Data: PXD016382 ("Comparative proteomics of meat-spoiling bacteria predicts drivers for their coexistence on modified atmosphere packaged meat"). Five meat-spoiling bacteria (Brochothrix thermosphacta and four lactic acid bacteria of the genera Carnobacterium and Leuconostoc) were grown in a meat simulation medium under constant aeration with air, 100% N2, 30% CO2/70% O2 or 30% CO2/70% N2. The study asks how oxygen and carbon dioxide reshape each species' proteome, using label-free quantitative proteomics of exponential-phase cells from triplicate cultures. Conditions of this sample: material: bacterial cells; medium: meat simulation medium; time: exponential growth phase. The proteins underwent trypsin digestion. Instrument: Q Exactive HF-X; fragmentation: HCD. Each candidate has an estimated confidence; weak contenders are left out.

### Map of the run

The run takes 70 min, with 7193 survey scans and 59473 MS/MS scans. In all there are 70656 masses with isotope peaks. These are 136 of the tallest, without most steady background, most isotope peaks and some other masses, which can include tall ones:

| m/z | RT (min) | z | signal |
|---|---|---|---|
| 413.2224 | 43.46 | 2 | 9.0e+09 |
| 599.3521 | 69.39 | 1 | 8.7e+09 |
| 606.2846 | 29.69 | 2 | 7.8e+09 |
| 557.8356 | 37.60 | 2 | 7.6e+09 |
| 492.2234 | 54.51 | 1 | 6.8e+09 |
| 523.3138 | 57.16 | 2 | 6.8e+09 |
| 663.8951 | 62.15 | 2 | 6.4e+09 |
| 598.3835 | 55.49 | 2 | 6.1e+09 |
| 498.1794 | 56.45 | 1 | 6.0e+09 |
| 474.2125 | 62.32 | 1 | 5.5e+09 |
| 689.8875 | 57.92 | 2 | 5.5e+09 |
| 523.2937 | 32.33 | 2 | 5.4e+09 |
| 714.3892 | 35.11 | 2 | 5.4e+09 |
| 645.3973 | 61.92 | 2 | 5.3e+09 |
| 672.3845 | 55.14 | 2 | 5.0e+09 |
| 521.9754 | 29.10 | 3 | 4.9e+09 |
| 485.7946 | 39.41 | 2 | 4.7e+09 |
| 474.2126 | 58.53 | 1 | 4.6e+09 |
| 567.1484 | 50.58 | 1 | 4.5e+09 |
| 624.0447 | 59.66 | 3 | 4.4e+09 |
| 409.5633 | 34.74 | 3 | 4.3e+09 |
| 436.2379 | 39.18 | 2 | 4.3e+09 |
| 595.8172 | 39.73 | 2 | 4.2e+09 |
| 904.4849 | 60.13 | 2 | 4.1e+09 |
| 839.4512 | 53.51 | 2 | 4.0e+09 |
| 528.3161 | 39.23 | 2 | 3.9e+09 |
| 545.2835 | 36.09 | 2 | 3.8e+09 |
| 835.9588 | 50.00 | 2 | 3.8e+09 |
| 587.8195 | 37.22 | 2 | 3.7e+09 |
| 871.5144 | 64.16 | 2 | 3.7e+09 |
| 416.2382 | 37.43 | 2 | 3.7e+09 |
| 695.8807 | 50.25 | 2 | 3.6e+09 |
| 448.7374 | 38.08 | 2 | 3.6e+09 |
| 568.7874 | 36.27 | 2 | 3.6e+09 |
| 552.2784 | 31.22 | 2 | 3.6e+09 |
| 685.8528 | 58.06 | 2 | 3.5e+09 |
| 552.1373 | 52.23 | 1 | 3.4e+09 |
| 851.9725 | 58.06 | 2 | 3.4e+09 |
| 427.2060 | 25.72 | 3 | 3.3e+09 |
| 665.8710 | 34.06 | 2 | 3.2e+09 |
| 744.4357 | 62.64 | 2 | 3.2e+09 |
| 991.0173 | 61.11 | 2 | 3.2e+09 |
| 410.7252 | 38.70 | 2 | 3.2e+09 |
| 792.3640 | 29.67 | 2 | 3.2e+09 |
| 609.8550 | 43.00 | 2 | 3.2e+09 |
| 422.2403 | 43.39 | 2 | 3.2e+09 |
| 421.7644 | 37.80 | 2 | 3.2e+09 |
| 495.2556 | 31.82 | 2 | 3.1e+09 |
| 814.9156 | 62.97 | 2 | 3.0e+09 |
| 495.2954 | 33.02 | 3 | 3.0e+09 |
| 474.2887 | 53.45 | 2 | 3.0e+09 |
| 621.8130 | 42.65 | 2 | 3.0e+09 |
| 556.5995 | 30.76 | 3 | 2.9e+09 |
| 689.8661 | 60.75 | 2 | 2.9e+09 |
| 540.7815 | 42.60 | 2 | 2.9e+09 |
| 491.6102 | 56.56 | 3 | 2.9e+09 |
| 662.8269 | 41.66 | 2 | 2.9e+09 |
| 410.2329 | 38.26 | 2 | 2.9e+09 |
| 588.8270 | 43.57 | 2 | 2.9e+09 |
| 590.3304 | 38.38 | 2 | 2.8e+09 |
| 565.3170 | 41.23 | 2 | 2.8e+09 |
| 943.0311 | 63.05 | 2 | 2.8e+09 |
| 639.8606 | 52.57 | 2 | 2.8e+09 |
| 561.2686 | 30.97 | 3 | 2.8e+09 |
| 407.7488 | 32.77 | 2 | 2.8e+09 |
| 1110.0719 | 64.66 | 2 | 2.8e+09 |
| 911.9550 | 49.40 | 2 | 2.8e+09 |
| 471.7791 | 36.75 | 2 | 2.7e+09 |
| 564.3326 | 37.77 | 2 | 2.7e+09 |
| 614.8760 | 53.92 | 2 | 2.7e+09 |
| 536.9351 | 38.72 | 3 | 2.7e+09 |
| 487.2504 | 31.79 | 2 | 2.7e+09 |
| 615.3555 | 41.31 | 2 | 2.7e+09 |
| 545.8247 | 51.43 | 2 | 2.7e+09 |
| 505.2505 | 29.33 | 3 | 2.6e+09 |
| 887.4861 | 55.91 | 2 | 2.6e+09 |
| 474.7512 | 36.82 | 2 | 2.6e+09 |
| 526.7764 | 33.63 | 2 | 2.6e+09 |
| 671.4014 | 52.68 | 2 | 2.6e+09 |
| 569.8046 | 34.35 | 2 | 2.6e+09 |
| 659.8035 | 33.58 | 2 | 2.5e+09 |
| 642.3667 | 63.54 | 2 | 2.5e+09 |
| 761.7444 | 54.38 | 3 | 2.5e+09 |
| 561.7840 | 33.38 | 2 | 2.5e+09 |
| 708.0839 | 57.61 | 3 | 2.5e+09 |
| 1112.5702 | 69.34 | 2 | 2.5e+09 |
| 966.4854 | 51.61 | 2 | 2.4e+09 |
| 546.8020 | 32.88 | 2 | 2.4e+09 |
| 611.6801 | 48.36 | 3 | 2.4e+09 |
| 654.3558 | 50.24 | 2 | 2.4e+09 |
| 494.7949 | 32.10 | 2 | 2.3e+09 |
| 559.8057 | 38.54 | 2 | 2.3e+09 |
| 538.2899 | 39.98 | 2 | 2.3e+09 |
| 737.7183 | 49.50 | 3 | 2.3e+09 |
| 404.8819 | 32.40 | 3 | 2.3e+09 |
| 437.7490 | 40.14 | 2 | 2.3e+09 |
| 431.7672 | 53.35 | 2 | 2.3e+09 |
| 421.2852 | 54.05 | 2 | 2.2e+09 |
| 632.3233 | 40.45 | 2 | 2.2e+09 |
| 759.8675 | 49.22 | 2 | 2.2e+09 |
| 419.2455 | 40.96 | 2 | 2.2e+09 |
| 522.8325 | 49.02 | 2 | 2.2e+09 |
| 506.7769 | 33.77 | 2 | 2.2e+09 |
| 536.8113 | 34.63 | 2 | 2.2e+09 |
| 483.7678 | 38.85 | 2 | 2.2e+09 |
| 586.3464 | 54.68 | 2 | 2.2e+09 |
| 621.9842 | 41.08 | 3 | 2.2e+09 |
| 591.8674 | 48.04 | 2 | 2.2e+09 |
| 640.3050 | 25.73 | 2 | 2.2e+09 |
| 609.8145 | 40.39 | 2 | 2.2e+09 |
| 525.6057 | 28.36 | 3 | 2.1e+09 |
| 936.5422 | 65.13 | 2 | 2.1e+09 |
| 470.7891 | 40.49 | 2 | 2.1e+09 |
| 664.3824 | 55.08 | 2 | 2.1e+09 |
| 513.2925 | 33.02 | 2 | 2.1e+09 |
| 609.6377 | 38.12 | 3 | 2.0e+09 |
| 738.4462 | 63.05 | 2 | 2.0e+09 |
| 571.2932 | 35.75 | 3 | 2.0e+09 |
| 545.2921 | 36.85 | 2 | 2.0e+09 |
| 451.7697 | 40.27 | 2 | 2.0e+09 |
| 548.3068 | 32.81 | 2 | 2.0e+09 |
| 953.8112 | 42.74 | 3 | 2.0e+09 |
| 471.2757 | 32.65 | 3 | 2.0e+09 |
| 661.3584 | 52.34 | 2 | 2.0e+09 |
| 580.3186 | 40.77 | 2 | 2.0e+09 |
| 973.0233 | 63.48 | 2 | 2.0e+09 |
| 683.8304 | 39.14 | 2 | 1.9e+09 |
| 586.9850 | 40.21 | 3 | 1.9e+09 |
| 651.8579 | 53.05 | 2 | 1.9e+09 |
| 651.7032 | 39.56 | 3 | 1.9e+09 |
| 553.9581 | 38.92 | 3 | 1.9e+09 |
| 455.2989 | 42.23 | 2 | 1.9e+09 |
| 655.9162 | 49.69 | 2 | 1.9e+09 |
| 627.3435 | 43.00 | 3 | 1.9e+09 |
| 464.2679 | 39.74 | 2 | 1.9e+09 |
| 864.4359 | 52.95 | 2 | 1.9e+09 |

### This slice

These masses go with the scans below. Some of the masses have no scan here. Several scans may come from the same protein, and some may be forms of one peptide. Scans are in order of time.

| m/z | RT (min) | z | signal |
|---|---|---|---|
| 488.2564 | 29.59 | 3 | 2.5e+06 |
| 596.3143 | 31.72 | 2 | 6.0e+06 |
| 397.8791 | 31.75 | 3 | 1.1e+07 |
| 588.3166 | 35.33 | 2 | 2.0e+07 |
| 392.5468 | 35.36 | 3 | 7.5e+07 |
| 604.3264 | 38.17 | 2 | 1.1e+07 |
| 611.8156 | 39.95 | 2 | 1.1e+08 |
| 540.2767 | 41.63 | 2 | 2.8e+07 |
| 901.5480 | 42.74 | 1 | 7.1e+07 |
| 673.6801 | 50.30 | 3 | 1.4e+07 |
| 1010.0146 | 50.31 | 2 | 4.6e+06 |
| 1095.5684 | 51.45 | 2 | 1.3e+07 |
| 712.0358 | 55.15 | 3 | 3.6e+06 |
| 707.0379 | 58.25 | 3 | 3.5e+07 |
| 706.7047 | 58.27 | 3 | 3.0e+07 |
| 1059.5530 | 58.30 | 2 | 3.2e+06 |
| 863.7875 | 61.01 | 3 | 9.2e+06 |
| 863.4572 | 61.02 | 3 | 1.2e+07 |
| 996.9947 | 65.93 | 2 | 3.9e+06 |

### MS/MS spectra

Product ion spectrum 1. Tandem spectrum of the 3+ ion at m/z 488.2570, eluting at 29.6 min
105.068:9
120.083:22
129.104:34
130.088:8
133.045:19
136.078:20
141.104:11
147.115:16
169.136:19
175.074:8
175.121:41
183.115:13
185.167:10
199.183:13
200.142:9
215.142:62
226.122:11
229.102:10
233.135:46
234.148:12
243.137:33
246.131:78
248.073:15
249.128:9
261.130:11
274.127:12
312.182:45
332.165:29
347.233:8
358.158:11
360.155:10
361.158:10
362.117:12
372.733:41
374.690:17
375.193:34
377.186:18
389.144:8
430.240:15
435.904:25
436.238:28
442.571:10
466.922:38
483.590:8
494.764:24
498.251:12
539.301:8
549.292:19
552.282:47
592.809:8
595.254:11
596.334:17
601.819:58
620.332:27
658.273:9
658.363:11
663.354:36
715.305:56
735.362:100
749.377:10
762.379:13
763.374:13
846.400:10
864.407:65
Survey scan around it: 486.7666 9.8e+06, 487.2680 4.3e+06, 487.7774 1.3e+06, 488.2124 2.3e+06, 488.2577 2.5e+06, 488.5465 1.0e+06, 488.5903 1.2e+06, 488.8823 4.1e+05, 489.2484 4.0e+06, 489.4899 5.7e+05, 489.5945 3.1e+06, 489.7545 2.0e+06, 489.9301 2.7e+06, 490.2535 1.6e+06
Call: M(ox)LVDEDGKLRDR (strong)
Explained peaks: y1 175.12, a2 233.14, b2 261.13, y6^2 372.73, p-CH4SO^3 466.92, y8^2 494.76, y9^2 552.28, y10-H2O^2 592.81, y10^2 601.82, y11^2 658.36

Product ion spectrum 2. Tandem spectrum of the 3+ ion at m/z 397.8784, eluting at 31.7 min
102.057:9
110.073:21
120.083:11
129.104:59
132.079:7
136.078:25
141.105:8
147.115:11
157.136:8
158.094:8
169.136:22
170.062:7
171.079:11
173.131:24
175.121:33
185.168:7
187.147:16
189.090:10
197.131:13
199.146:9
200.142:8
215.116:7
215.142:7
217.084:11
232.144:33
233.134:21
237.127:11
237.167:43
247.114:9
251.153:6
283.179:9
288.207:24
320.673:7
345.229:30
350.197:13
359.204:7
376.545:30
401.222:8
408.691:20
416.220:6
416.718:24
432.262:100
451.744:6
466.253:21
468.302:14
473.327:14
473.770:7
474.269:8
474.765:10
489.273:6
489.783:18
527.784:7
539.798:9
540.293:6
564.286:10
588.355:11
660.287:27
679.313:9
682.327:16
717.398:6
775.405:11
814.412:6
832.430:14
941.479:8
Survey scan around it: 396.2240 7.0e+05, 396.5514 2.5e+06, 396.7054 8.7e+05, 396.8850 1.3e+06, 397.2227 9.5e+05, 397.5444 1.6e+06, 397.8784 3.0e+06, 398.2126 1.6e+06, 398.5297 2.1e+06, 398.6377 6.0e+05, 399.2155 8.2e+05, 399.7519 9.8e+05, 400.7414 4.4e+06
Against scan 1, the neutral mass is about 271.14 Da lighter. The peaks in common include scan 1's y1. Moved by the same mass, divided by the ion's charge: that scan's y6^2 to 237.17 (y4^2 here), y8^2 to 359.20 (y6^2 here), y9^2 to 416.72 (y7^2 here), y10^2 to 466.25 (y8^2 here).
Call: M(ox)LVDEDGKLR (very strong)
Explained peaks: immonium E 102.06, y1-NH3 158.09, y1 175.12, b2-CH4SO 197.13, y3-NH3^2 200.14, a2 233.13, y4^2 237.17, y2 288.21, y6-H2O^2 350.20, y6^2 359.20, p-CH4SO^3 376.55, y7^2 416.72, y8^2 466.25, y4 473.33, y5 588.36, y6 717.40, y7-H2O 814.41, y7 832.43

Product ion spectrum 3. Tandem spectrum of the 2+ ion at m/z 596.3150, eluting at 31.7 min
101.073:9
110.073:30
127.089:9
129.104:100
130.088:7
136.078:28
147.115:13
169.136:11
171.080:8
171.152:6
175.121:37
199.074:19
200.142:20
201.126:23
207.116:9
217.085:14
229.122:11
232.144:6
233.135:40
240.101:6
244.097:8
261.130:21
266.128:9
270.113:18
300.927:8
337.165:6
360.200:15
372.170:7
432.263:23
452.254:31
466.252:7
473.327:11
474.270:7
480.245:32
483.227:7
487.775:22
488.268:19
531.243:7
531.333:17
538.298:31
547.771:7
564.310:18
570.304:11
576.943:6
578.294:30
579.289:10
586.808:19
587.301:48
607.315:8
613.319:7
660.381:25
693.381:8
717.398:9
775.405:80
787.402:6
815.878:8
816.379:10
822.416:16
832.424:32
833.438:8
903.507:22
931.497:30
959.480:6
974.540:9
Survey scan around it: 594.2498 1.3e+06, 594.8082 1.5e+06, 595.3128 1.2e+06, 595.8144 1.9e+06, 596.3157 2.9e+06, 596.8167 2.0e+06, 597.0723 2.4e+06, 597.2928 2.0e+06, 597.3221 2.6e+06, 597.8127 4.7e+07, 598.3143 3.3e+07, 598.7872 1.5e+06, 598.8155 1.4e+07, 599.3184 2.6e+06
Same neutral mass as scan 2, in a different charge state and at about the same time. Shared peaks include that scan's y1, y4, y6, y7 and y8^2.
Call: M(ox)LVDEDGKLR (very strong)
Explained peaks: y1 175.12, a2 233.14, b2 261.13, b3 360.20, y8^2 466.25, y4 473.33, p-CH4SO^2 564.31, y6 717.40, y7 832.42, y8 931.50

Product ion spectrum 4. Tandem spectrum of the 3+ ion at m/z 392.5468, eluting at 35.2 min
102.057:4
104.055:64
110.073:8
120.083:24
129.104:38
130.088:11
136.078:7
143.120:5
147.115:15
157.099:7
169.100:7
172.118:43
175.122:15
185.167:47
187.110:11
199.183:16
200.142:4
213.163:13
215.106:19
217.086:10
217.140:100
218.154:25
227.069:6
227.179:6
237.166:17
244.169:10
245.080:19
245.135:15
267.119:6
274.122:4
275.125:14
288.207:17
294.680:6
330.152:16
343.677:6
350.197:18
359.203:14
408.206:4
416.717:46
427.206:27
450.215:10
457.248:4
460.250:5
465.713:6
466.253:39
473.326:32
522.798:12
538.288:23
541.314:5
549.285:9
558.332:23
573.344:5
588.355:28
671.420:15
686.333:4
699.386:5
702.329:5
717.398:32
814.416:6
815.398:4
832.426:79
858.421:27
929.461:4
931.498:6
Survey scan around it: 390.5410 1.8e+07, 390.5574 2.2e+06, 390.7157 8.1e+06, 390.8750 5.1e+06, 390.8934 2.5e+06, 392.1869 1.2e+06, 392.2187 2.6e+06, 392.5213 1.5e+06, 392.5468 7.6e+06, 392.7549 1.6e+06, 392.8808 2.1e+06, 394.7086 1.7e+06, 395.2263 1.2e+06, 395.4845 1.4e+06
Compared with scan 2, this peptide measures about 15.99 Da lighter. Recurring here: that scan's y4, y4^2, y5, y6, y6^2, y7, y7^2 and y8^2.
Call: MLVDEDGKLR (very strong)
Explained peaks: immonium E 102.06, immonium M 104.06, y1 175.12, int LV-CO 185.17, int VD-CO 187.11, y3-NH3^2 200.14, int LV 213.16, int VD 215.11, int DE-CO 217.09, a2 217.14, int DE-H2O 227.07, y4^2 237.17, int DE 245.08, b2 245.14, y2 288.21, y5^2 294.68, y6-H2O^2 350.20, y6^2 359.20, y7-NH3^2 408.21, y7^2 416.72, y8-H2O^2 457.25, y8^2 466.25, y4 473.33, y9^2 522.80, y5 588.36, y6-H2O 699.39, y6 717.40, y7-H2O 814.42, y7-NH3 815.40, y7 832.43, y8 931.50

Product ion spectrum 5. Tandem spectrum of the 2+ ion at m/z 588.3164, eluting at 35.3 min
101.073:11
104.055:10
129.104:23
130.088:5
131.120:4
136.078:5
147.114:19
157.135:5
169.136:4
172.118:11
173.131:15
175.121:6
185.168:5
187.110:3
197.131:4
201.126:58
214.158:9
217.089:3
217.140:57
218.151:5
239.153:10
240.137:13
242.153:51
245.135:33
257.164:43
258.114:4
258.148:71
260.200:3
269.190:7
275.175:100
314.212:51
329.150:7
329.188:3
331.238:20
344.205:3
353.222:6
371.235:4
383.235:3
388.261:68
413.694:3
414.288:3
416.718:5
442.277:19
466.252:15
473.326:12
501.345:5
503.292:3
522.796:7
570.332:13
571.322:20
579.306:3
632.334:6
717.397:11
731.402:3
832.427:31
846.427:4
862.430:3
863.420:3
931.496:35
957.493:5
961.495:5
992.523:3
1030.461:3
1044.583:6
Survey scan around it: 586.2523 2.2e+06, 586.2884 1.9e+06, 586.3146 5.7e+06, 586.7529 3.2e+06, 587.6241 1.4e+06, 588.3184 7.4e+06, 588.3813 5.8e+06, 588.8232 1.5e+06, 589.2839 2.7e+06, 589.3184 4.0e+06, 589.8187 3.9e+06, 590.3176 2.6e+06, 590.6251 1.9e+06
Same neutral mass as scan 4, at another charge and at about the same time. Shared peaks include that scan's y1, y4, y6, y7, y7^2, y8, y8^2 and y9^2.
Call: MLVDEDGKLR (very strong)
Explained peaks: immonium M 104.06, y1 175.12, a2 217.14, b2 245.14, b3 344.21, y7^2 416.72, y8^2 466.25, y4 473.33, y9^2 522.80, y5-NH3 571.32, p-H2O^2 579.31, y6 717.40, y7 832.43, y8 931.50, y9 1044.58
Likely interfering peptide: QDREVTDADVEENIK, 3+, precursor 587.62. Ions: y1 147.11, y2 260.20, y4 503.29, y5 632.33, y6 731.40, y7 846.43, b9 1030.46

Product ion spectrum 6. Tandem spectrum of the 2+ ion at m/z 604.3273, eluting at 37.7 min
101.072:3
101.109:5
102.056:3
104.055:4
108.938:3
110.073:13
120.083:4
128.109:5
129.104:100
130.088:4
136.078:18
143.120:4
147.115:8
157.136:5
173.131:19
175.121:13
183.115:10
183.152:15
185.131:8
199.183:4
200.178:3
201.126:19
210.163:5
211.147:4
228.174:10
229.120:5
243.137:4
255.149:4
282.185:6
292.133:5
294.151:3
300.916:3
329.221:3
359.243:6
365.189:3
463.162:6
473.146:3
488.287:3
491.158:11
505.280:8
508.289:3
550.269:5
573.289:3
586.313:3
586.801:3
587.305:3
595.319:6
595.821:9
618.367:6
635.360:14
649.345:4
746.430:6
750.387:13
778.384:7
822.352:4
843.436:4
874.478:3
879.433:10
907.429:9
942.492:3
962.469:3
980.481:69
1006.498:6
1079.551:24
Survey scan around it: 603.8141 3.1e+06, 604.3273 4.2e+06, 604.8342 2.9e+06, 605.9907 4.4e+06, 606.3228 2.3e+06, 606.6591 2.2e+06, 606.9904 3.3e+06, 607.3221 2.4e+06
Call: KVTEDFEALR (very strong)
Explained peaks: a1 101.11, immonium E 102.06, immonium F 120.08, y1 175.12, a2 200.18, b2-H2O 210.16, b2-NH3 211.15, b2 228.17, b3 329.22, y3 359.24, y4 488.29, b5 573.29, p-H2O^2 595.32, p-NH3^2 595.82, y5 635.36, y6 750.39, y7 879.43, y8-H2O 962.47, y8 980.48, y9 1079.55
Likely interfering peptide: VTVEEVNAAM(ox)K, 2+, precursor 603.81. Ions: y1 147.12, b2 201.13, y2 294.15, y3 365.19, y5 550.27, y6 649.35, y7 778.38, y8 907.43, y9 1006.50

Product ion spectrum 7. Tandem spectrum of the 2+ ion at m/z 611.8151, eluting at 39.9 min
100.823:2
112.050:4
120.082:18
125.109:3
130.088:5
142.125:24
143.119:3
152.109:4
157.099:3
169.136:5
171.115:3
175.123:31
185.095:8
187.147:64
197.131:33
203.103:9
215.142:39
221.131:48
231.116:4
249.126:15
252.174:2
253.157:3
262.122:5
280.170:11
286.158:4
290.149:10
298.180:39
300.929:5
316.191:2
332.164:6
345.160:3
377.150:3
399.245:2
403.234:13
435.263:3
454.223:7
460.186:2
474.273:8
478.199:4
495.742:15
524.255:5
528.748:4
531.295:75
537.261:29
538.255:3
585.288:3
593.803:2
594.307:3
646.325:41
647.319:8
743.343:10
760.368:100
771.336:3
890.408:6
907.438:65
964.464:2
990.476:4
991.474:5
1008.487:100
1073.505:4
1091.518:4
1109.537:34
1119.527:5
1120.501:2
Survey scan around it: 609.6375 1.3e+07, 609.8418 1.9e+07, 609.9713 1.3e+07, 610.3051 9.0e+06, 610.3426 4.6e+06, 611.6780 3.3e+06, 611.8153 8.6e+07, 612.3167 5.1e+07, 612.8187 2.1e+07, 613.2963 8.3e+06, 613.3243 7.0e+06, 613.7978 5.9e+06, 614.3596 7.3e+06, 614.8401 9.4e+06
Call: ITTFNDGALDR (very strong)
Explained peaks: immonium F 120.08, y1 175.12, int TT-H2O 185.10, a2 187.15, b2-H2O 197.13, int TT 203.10, b2 215.14, int TF-CO 221.13, int TF-H2O 231.12, int TF 249.13, int FN 262.12, y2 290.15, b3-H2O 298.18, b3 316.19, int FND 377.15, y3 403.23, y8^2 454.22, y4 474.27, int TFND 478.20, y9-H2O^2 495.74, y5 531.30, y6 646.33, y7-NH3 743.34, y7 760.37, y8-NH3 890.41, y8 907.44, y9-H2O 990.48, y9 1008.49, y10-H2O 1091.52, y10 1109.54

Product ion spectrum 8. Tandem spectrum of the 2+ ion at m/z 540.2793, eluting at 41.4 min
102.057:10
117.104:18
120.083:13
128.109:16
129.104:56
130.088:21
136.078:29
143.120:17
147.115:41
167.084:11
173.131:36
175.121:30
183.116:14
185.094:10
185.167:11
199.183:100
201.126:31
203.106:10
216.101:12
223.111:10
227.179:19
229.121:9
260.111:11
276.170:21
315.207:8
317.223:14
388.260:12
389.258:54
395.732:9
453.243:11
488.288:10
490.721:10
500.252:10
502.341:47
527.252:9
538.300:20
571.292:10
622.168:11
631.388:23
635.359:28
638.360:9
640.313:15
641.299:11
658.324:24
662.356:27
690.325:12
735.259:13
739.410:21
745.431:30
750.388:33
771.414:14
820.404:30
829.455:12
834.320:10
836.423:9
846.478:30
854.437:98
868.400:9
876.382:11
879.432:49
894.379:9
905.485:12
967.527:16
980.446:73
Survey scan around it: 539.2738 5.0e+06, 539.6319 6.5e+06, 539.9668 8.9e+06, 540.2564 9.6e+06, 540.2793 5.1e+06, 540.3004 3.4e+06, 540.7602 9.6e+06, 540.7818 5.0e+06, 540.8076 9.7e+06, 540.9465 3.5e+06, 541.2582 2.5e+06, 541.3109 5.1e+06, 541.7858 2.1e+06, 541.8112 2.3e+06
Relative to scan 6, the neutral mass is about 128.10 Da lighter. Shared peaks include scan 6's y1, y4, y5, y6 and y7. Moved by the same mass: scan 6's b3 to 201.13 (b2 here).
Call: VTEDFEALR (very strong)
Explained peaks: immonium E 102.06, immonium F 120.08, a2 173.13, y1 175.12, b2-H2O 183.12, b2 201.13, y4 488.29, y5 635.36, y6 750.39, y7 879.43
Likely interfering peptide: KENQASITNELITR, 3+, precursor 539.63. Ions: y2 276.17, y3 389.26, b4 500.25, y4 502.34, b5 571.29, y5 631.39, b6 658.32, y6 745.43, b7 771.41, y7 846.48

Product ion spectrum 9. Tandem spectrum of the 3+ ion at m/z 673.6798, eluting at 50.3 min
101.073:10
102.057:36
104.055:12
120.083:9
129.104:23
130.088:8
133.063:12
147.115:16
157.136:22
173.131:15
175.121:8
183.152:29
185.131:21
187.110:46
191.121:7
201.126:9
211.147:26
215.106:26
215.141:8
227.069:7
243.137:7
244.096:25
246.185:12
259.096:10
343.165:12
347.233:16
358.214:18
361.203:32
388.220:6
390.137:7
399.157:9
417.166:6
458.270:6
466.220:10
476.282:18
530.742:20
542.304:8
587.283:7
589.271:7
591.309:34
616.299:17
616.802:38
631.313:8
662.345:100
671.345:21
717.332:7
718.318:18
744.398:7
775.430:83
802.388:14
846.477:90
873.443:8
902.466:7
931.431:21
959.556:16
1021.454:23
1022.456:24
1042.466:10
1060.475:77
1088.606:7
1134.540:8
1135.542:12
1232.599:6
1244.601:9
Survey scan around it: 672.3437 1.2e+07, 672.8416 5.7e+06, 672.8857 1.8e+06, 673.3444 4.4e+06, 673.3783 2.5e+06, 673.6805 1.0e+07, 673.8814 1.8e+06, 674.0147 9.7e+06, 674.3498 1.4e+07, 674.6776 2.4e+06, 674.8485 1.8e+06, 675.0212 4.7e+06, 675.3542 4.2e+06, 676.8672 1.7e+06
Call: DVQKAEMEEIALADETVK (very strong)
Explained peaks: immonium Q 101.07, immonium E 102.06, immonium M 104.06, y1-H2O 129.10, y1-NH3 130.09, y1 147.12, int IA-CO 157.14, int TV-CO 173.13, int IA 185.13, a2 187.11, int TV 201.13, b2 215.11, int EI-CO 215.14, int EI 243.14, y2 246.19, int EE 259.10, b3 343.17, y3 347.23, y7^2 388.22, int EME 390.14, int ADET 417.17, y4-H2O 458.27, b8^2 466.22, y4 476.28, b9^2 530.74, b5 542.30, b10^2 587.28, y5 591.31, y6 662.35, b6 671.35, y7 775.43, b7 802.39, b8 931.43, y9 959.56, b9-H2O 1042.47, b9 1060.48, y10 1088.61, b11 1244.60

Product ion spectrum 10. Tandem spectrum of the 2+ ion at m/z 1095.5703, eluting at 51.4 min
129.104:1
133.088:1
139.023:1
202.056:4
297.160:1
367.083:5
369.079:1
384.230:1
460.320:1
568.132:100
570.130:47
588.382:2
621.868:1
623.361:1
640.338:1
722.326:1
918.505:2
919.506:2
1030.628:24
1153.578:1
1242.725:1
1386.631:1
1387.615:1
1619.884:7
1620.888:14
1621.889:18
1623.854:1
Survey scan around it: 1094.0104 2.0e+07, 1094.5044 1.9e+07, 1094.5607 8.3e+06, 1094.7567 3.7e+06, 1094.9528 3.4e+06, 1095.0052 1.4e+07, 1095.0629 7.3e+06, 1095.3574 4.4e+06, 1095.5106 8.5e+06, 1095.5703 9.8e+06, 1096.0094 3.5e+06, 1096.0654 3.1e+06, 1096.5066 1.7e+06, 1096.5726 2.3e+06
Call: not identified

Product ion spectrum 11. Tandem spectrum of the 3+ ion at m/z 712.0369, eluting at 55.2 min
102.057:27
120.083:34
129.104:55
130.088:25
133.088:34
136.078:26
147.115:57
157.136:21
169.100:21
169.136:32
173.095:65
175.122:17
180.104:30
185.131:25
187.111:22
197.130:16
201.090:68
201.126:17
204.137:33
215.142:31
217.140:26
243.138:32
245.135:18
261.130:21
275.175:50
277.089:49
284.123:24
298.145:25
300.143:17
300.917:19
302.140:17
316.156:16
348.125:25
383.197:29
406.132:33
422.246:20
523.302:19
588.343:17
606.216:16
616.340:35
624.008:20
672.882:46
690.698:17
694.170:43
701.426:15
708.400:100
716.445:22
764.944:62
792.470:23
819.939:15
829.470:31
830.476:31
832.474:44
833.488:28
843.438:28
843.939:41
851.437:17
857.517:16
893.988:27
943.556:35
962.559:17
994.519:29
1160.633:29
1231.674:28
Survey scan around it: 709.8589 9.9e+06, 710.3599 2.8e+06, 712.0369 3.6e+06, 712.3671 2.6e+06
Call: AEM(ox)EEIALADETVKEAIAGK (very strong)
Explained peaks: immonium E 102.06, y1-H2O 129.10, y1-NH3 130.09, y1 147.12, a2 173.10, y2-NH3 187.11, b2 201.09, y2 204.14, y3 275.18, b3 348.13, int EM(ox)E 406.13, y10^2 523.30, y6 588.34, b5 606.22, y12^2 616.34, y13^2 672.88, p-CH4SO^3 690.70, y14^2 708.40, y7 716.45, y15^2 764.94, y16^2 829.47, y17^2 893.99, y11 1160.63, y12 1231.67

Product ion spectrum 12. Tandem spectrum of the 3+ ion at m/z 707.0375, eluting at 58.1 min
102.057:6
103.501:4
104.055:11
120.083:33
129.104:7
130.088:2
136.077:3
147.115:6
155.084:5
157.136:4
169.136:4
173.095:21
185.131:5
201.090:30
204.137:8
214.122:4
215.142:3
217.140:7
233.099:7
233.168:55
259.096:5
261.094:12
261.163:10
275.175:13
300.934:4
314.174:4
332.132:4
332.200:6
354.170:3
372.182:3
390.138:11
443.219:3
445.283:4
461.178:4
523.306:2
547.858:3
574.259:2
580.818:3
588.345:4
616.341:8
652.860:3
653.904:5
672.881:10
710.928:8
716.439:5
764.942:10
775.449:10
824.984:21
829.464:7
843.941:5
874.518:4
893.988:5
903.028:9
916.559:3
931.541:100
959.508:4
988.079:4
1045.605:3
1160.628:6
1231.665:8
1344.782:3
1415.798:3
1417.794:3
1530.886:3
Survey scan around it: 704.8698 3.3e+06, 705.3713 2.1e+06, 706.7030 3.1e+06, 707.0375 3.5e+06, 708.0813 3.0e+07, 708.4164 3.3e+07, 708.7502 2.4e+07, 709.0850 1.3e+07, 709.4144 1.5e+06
Call: AEMEEIALADETVKEAIAGK isolated at M+1 (very strong)
Explained peaks: immonium E 102.06, immonium M 104.06, y1-H2O 129.10, y1-NH3 130.09, y1 147.12, a2 173.10, b2 201.09, y2 204.14, y3 275.18, int EIA 314.17, b3 332.13, int EEI-H2O 354.17, int EEI 372.18, int EME 390.14, int EEIA 443.22, b4 461.18, y10^2 523.31, y11^2 580.82, y6 588.35, y12^2 616.34, y13^2 672.88, y7 716.44, y15^2 764.94, y16^2 829.46, y17^2 893.99, y9 916.56, y18^2 959.51, y10 1045.61, y11 1160.63, y12 1231.67, y14 1415.80

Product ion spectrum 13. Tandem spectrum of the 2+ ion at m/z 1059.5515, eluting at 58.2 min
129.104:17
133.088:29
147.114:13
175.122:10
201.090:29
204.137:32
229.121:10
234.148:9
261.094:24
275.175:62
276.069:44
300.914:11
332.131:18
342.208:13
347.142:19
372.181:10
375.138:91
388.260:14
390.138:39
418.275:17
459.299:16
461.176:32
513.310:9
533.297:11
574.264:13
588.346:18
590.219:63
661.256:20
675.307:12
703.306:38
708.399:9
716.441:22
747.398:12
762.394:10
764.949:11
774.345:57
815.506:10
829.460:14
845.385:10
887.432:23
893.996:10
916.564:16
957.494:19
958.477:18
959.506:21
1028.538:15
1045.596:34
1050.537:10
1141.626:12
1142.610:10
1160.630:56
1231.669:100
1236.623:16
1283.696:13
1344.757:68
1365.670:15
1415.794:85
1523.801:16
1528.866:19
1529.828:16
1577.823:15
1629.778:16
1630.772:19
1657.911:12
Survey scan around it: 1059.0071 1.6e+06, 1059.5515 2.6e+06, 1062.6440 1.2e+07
Compared with scan 11, this peptide measures about 16.00 Da lighter. Recurring here: scan 11's y6, y7, y11, y12, y14^2, y15^2, y16^2 and y17^2. Shifted by that mass: that scan's b3 to 332.13, b5 to 590.22.
Call: AEMEEIALADETVKEAIAGK (very strong)
Explained peaks: y1-H2O 129.10, y1 147.11, b2 201.09, y2 204.14, int EM 261.09, y3 275.18, b3 332.13, int EEI 372.18, y4 388.26, int EME 390.14, y5 459.30, b4 461.18, y6 588.35, b5 590.22, a6 675.31, b6 703.31, y14^2 708.40, y7 716.44, y15^2 764.95, b7 774.35, y8 815.51, y16^2 829.46, b8 887.43, y17^2 894.00, y9 916.56, b9 958.48, y18^2 959.51, y10 1045.60, p-H2O^2 1050.54, y11-H2O 1142.61, y11 1160.63, y12 1231.67, y13 1344.76, y14 1415.79, y15 1528.87, y16 1657.91

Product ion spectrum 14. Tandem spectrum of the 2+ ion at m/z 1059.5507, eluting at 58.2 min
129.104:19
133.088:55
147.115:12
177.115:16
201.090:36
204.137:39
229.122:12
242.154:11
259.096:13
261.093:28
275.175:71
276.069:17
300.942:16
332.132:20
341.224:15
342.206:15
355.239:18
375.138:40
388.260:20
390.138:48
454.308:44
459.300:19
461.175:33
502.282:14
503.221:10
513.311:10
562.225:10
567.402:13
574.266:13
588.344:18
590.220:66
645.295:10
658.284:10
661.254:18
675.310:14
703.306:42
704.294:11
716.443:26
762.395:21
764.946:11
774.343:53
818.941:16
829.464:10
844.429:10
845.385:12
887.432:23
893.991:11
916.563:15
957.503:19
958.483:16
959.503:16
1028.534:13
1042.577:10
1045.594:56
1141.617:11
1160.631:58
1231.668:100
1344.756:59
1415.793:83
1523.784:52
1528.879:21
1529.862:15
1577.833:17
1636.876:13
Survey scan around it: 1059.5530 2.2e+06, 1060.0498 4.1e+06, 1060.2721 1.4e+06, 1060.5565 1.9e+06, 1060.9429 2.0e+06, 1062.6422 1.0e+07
The same precursor as scan 13 and at about the same time. Recurring here: that scan's y12, y13, y14, y15, y15^2, y16^2, y17^2 and y18^2.
Call: AEMEEIALADETVKEAIAGK (very strong)
Explained peaks: y1-H2O 129.10, y1 147.12, b2 201.09, y2 204.14, int IAG 242.15, int EE 259.10, int EM 261.09, y3 275.18, b3 332.13, y4 388.26, int EME 390.14, y5 459.30, b4 461.18, int MEEI 503.22, a5 562.23, y6 588.34, b5 590.22, a6 675.31, b6 703.31, y7 716.44, y15^2 764.95, b7 774.34, y16^2 829.46, b8 887.43, y17^2 893.99, y9 916.56, y18^2 959.50, y10 1045.59, y11 1160.63, y12 1231.67, y13 1344.76, y14 1415.79, y15 1528.88

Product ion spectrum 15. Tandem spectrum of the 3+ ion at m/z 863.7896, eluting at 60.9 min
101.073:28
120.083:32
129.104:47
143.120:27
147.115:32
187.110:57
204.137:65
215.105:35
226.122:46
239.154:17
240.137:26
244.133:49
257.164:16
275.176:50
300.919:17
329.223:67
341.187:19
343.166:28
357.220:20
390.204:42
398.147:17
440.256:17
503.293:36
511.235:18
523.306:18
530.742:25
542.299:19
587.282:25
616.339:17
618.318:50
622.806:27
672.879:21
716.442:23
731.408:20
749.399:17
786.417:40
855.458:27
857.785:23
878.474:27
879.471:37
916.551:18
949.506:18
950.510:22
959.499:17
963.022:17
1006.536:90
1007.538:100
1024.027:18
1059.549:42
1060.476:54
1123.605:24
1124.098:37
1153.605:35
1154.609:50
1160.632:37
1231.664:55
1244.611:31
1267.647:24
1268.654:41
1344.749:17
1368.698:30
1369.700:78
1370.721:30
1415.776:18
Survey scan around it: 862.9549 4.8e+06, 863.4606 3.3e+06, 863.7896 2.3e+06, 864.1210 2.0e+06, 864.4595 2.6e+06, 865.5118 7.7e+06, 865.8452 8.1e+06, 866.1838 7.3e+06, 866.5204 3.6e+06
Call: DVQKAEMEEIALADETVKEAIAGK isolated at M+1 (very strong)
Explained peaks: immonium Q 101.07, y1-H2O 129.10, y1 147.12, a2 187.11, y2 204.14, b2 215.11, y3-H2O 257.16, y3 275.18, int TVK 329.22, b3 343.17, int VKE 357.22, y10^2 523.31, b9^2 530.74, b5 542.30, b10^2 587.28, y12^2 616.34, b11^2 622.81, y13^2 672.88, y7 716.44, y21^3 749.40, p-NH3^3 857.79, y9 916.55, y18-H2O^2 950.51, y18^2 959.50, y19^2 1024.03, y20^2 1059.55, b9 1060.48, y21^2 1123.61, y21^2+i 1124.10, y11 1160.63, y12 1231.66, b11 1244.61, y13 1344.75, y14 1415.78

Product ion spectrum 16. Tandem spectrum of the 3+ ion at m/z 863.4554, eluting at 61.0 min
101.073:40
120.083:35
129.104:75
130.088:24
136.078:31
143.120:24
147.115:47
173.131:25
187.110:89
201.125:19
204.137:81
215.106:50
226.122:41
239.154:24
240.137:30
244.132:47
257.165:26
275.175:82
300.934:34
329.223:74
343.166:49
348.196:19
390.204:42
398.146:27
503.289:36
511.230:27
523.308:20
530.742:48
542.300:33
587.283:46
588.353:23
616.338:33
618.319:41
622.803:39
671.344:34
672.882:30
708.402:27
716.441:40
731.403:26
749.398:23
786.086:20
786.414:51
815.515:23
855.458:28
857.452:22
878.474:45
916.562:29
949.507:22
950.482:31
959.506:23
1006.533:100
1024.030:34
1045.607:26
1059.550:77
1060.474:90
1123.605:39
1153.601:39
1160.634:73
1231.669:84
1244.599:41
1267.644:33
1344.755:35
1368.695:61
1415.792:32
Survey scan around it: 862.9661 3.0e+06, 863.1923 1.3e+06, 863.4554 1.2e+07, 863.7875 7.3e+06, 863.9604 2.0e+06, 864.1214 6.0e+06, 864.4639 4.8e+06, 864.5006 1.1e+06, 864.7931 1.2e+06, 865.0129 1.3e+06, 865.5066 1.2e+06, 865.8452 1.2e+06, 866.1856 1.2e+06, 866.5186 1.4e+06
Relative to scan 13, the neutral mass is about 470.26 Da heavier. Recurring here: that scan's y9, y10, y11, y12, y13, y14, y14^2 and y18^2. Shifted by that mass: that scan's b2 to 671.34 (b6 here), b5 to 1060.47 (b9 here), b7 to 1244.60 (b11 here).
Call: DVQKAEMEEIALADETVKEAIAGK (very strong)
Explained peaks: immonium Q 101.07, y1-H2O 129.10, y1-NH3 130.09, y1 147.12, int TV-CO 173.13, a2 187.11, int TV 201.13, y2 204.14, b2 215.11, y3-H2O 257.17, y3 275.18, int TVK 329.22, b3 343.17, y10^2 523.31, b9^2 530.74, b5 542.30, b10^2 587.28, y12^2 616.34, b11^2 622.80, b6 671.34, y13^2 672.88, y14^2 708.40, y7 716.44, y21^3 749.40, y8 815.52, p-H2O^3 857.45, y9 916.56, y18^2 959.51, y19^2 1024.03, y10 1045.61, y20^2 1059.55, b9 1060.47, y21^2 1123.61, y11 1160.63, y12 1231.67, b11 1244.60, y13 1344.76, y14 1415.79
Likely interfering peptide: VSGITNFGAFIDLGEGK, 2+, precursor 862.95. Ions: b3 244.13, y4 390.20, y5 503.29, y6 618.32, y7 731.40, y8 878.47, y9 949.51, y10 1006.53, y11 1153.60, y12 1267.64, y13 1368.70

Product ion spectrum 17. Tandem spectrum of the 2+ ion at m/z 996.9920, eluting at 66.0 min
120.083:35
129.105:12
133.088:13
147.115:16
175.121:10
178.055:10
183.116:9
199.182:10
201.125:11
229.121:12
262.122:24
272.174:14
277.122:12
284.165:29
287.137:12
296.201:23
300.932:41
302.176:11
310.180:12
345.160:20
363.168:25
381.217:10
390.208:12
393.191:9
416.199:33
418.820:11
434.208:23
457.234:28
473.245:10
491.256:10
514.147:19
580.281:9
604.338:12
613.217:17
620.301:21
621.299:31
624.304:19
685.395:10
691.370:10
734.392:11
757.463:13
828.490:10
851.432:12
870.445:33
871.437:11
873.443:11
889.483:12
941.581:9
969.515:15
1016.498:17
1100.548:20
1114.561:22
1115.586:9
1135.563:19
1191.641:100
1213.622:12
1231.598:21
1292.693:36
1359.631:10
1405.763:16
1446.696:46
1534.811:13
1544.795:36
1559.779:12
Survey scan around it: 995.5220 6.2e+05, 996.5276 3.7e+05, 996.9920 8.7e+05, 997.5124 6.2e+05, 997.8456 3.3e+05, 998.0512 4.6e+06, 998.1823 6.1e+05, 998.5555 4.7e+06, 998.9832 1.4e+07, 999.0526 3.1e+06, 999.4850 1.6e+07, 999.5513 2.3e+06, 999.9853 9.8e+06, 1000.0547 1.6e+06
Call: FNTAISQMMVFVNEAYK (very strong)
Explained peaks: immonium F 120.08, y1-H2O 129.11, y1 147.12, b2 262.12, int NTA 287.14, y2 310.18, b3-H2O 345.16, b3 363.17, y3 381.22, b4-H2O 416.20, b4 434.21, y5 624.30, y7 870.45, y8 969.52, y9 1100.55, y10 1231.60, y12 1446.70, y13 1559.78

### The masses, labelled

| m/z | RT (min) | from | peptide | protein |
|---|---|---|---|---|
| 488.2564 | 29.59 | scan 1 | M(ox)LVDEDGKLRDR | leuS |
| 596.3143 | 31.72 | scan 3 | M(ox)LVDEDGKLR | leuS |
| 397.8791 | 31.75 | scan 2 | M(ox)LVDEDGKLR | leuS |
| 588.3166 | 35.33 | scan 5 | MLVDEDGKLR | leuS |
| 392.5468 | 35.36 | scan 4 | MLVDEDGKLR | leuS |
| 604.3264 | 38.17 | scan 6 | KVTEDFEALR | leuS |
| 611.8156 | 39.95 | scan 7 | ITTFNDGALDR | leuS |
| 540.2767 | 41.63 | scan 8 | VTEDFEALR | leuS |
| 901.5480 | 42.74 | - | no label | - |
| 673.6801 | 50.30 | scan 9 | DVQKAEMEEIALADETVK | leuS |
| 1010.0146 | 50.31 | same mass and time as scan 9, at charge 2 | DVQKAEMEEIALADETVK | leuS |
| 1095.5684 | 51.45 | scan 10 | no label | - |
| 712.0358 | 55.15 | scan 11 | AEM(ox)EEIALADETVKEAIAGK | leuS |
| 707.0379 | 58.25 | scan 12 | AEMEEIALADETVKEAIAGK isolated at M+1 | leuS |
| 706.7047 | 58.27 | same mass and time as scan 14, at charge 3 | AEMEEIALADETVKEAIAGK | leuS |
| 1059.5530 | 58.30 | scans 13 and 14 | AEMEEIALADETVKEAIAGK | leuS |
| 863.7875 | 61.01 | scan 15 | DVQKAEMEEIALADETVKEAIAGK isolated at M+1 | leuS |
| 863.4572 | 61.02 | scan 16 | DVQKAEMEEIALADETVKEAIAGK | leuS |
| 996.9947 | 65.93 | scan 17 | FNTAISQMMVFVNEAYK | leuS |

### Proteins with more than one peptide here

- Scans 1, 2, 3, 4, 5, 6, 7, 8, 9, 11, 12, 13, 14, 15, 16 and 17: 9 peptides of Leucine--tRNA ligase (leuS, A0AAW8RHJ0). These scans cover residues 633-655, 663-689 and 763-786 of its 804 residues.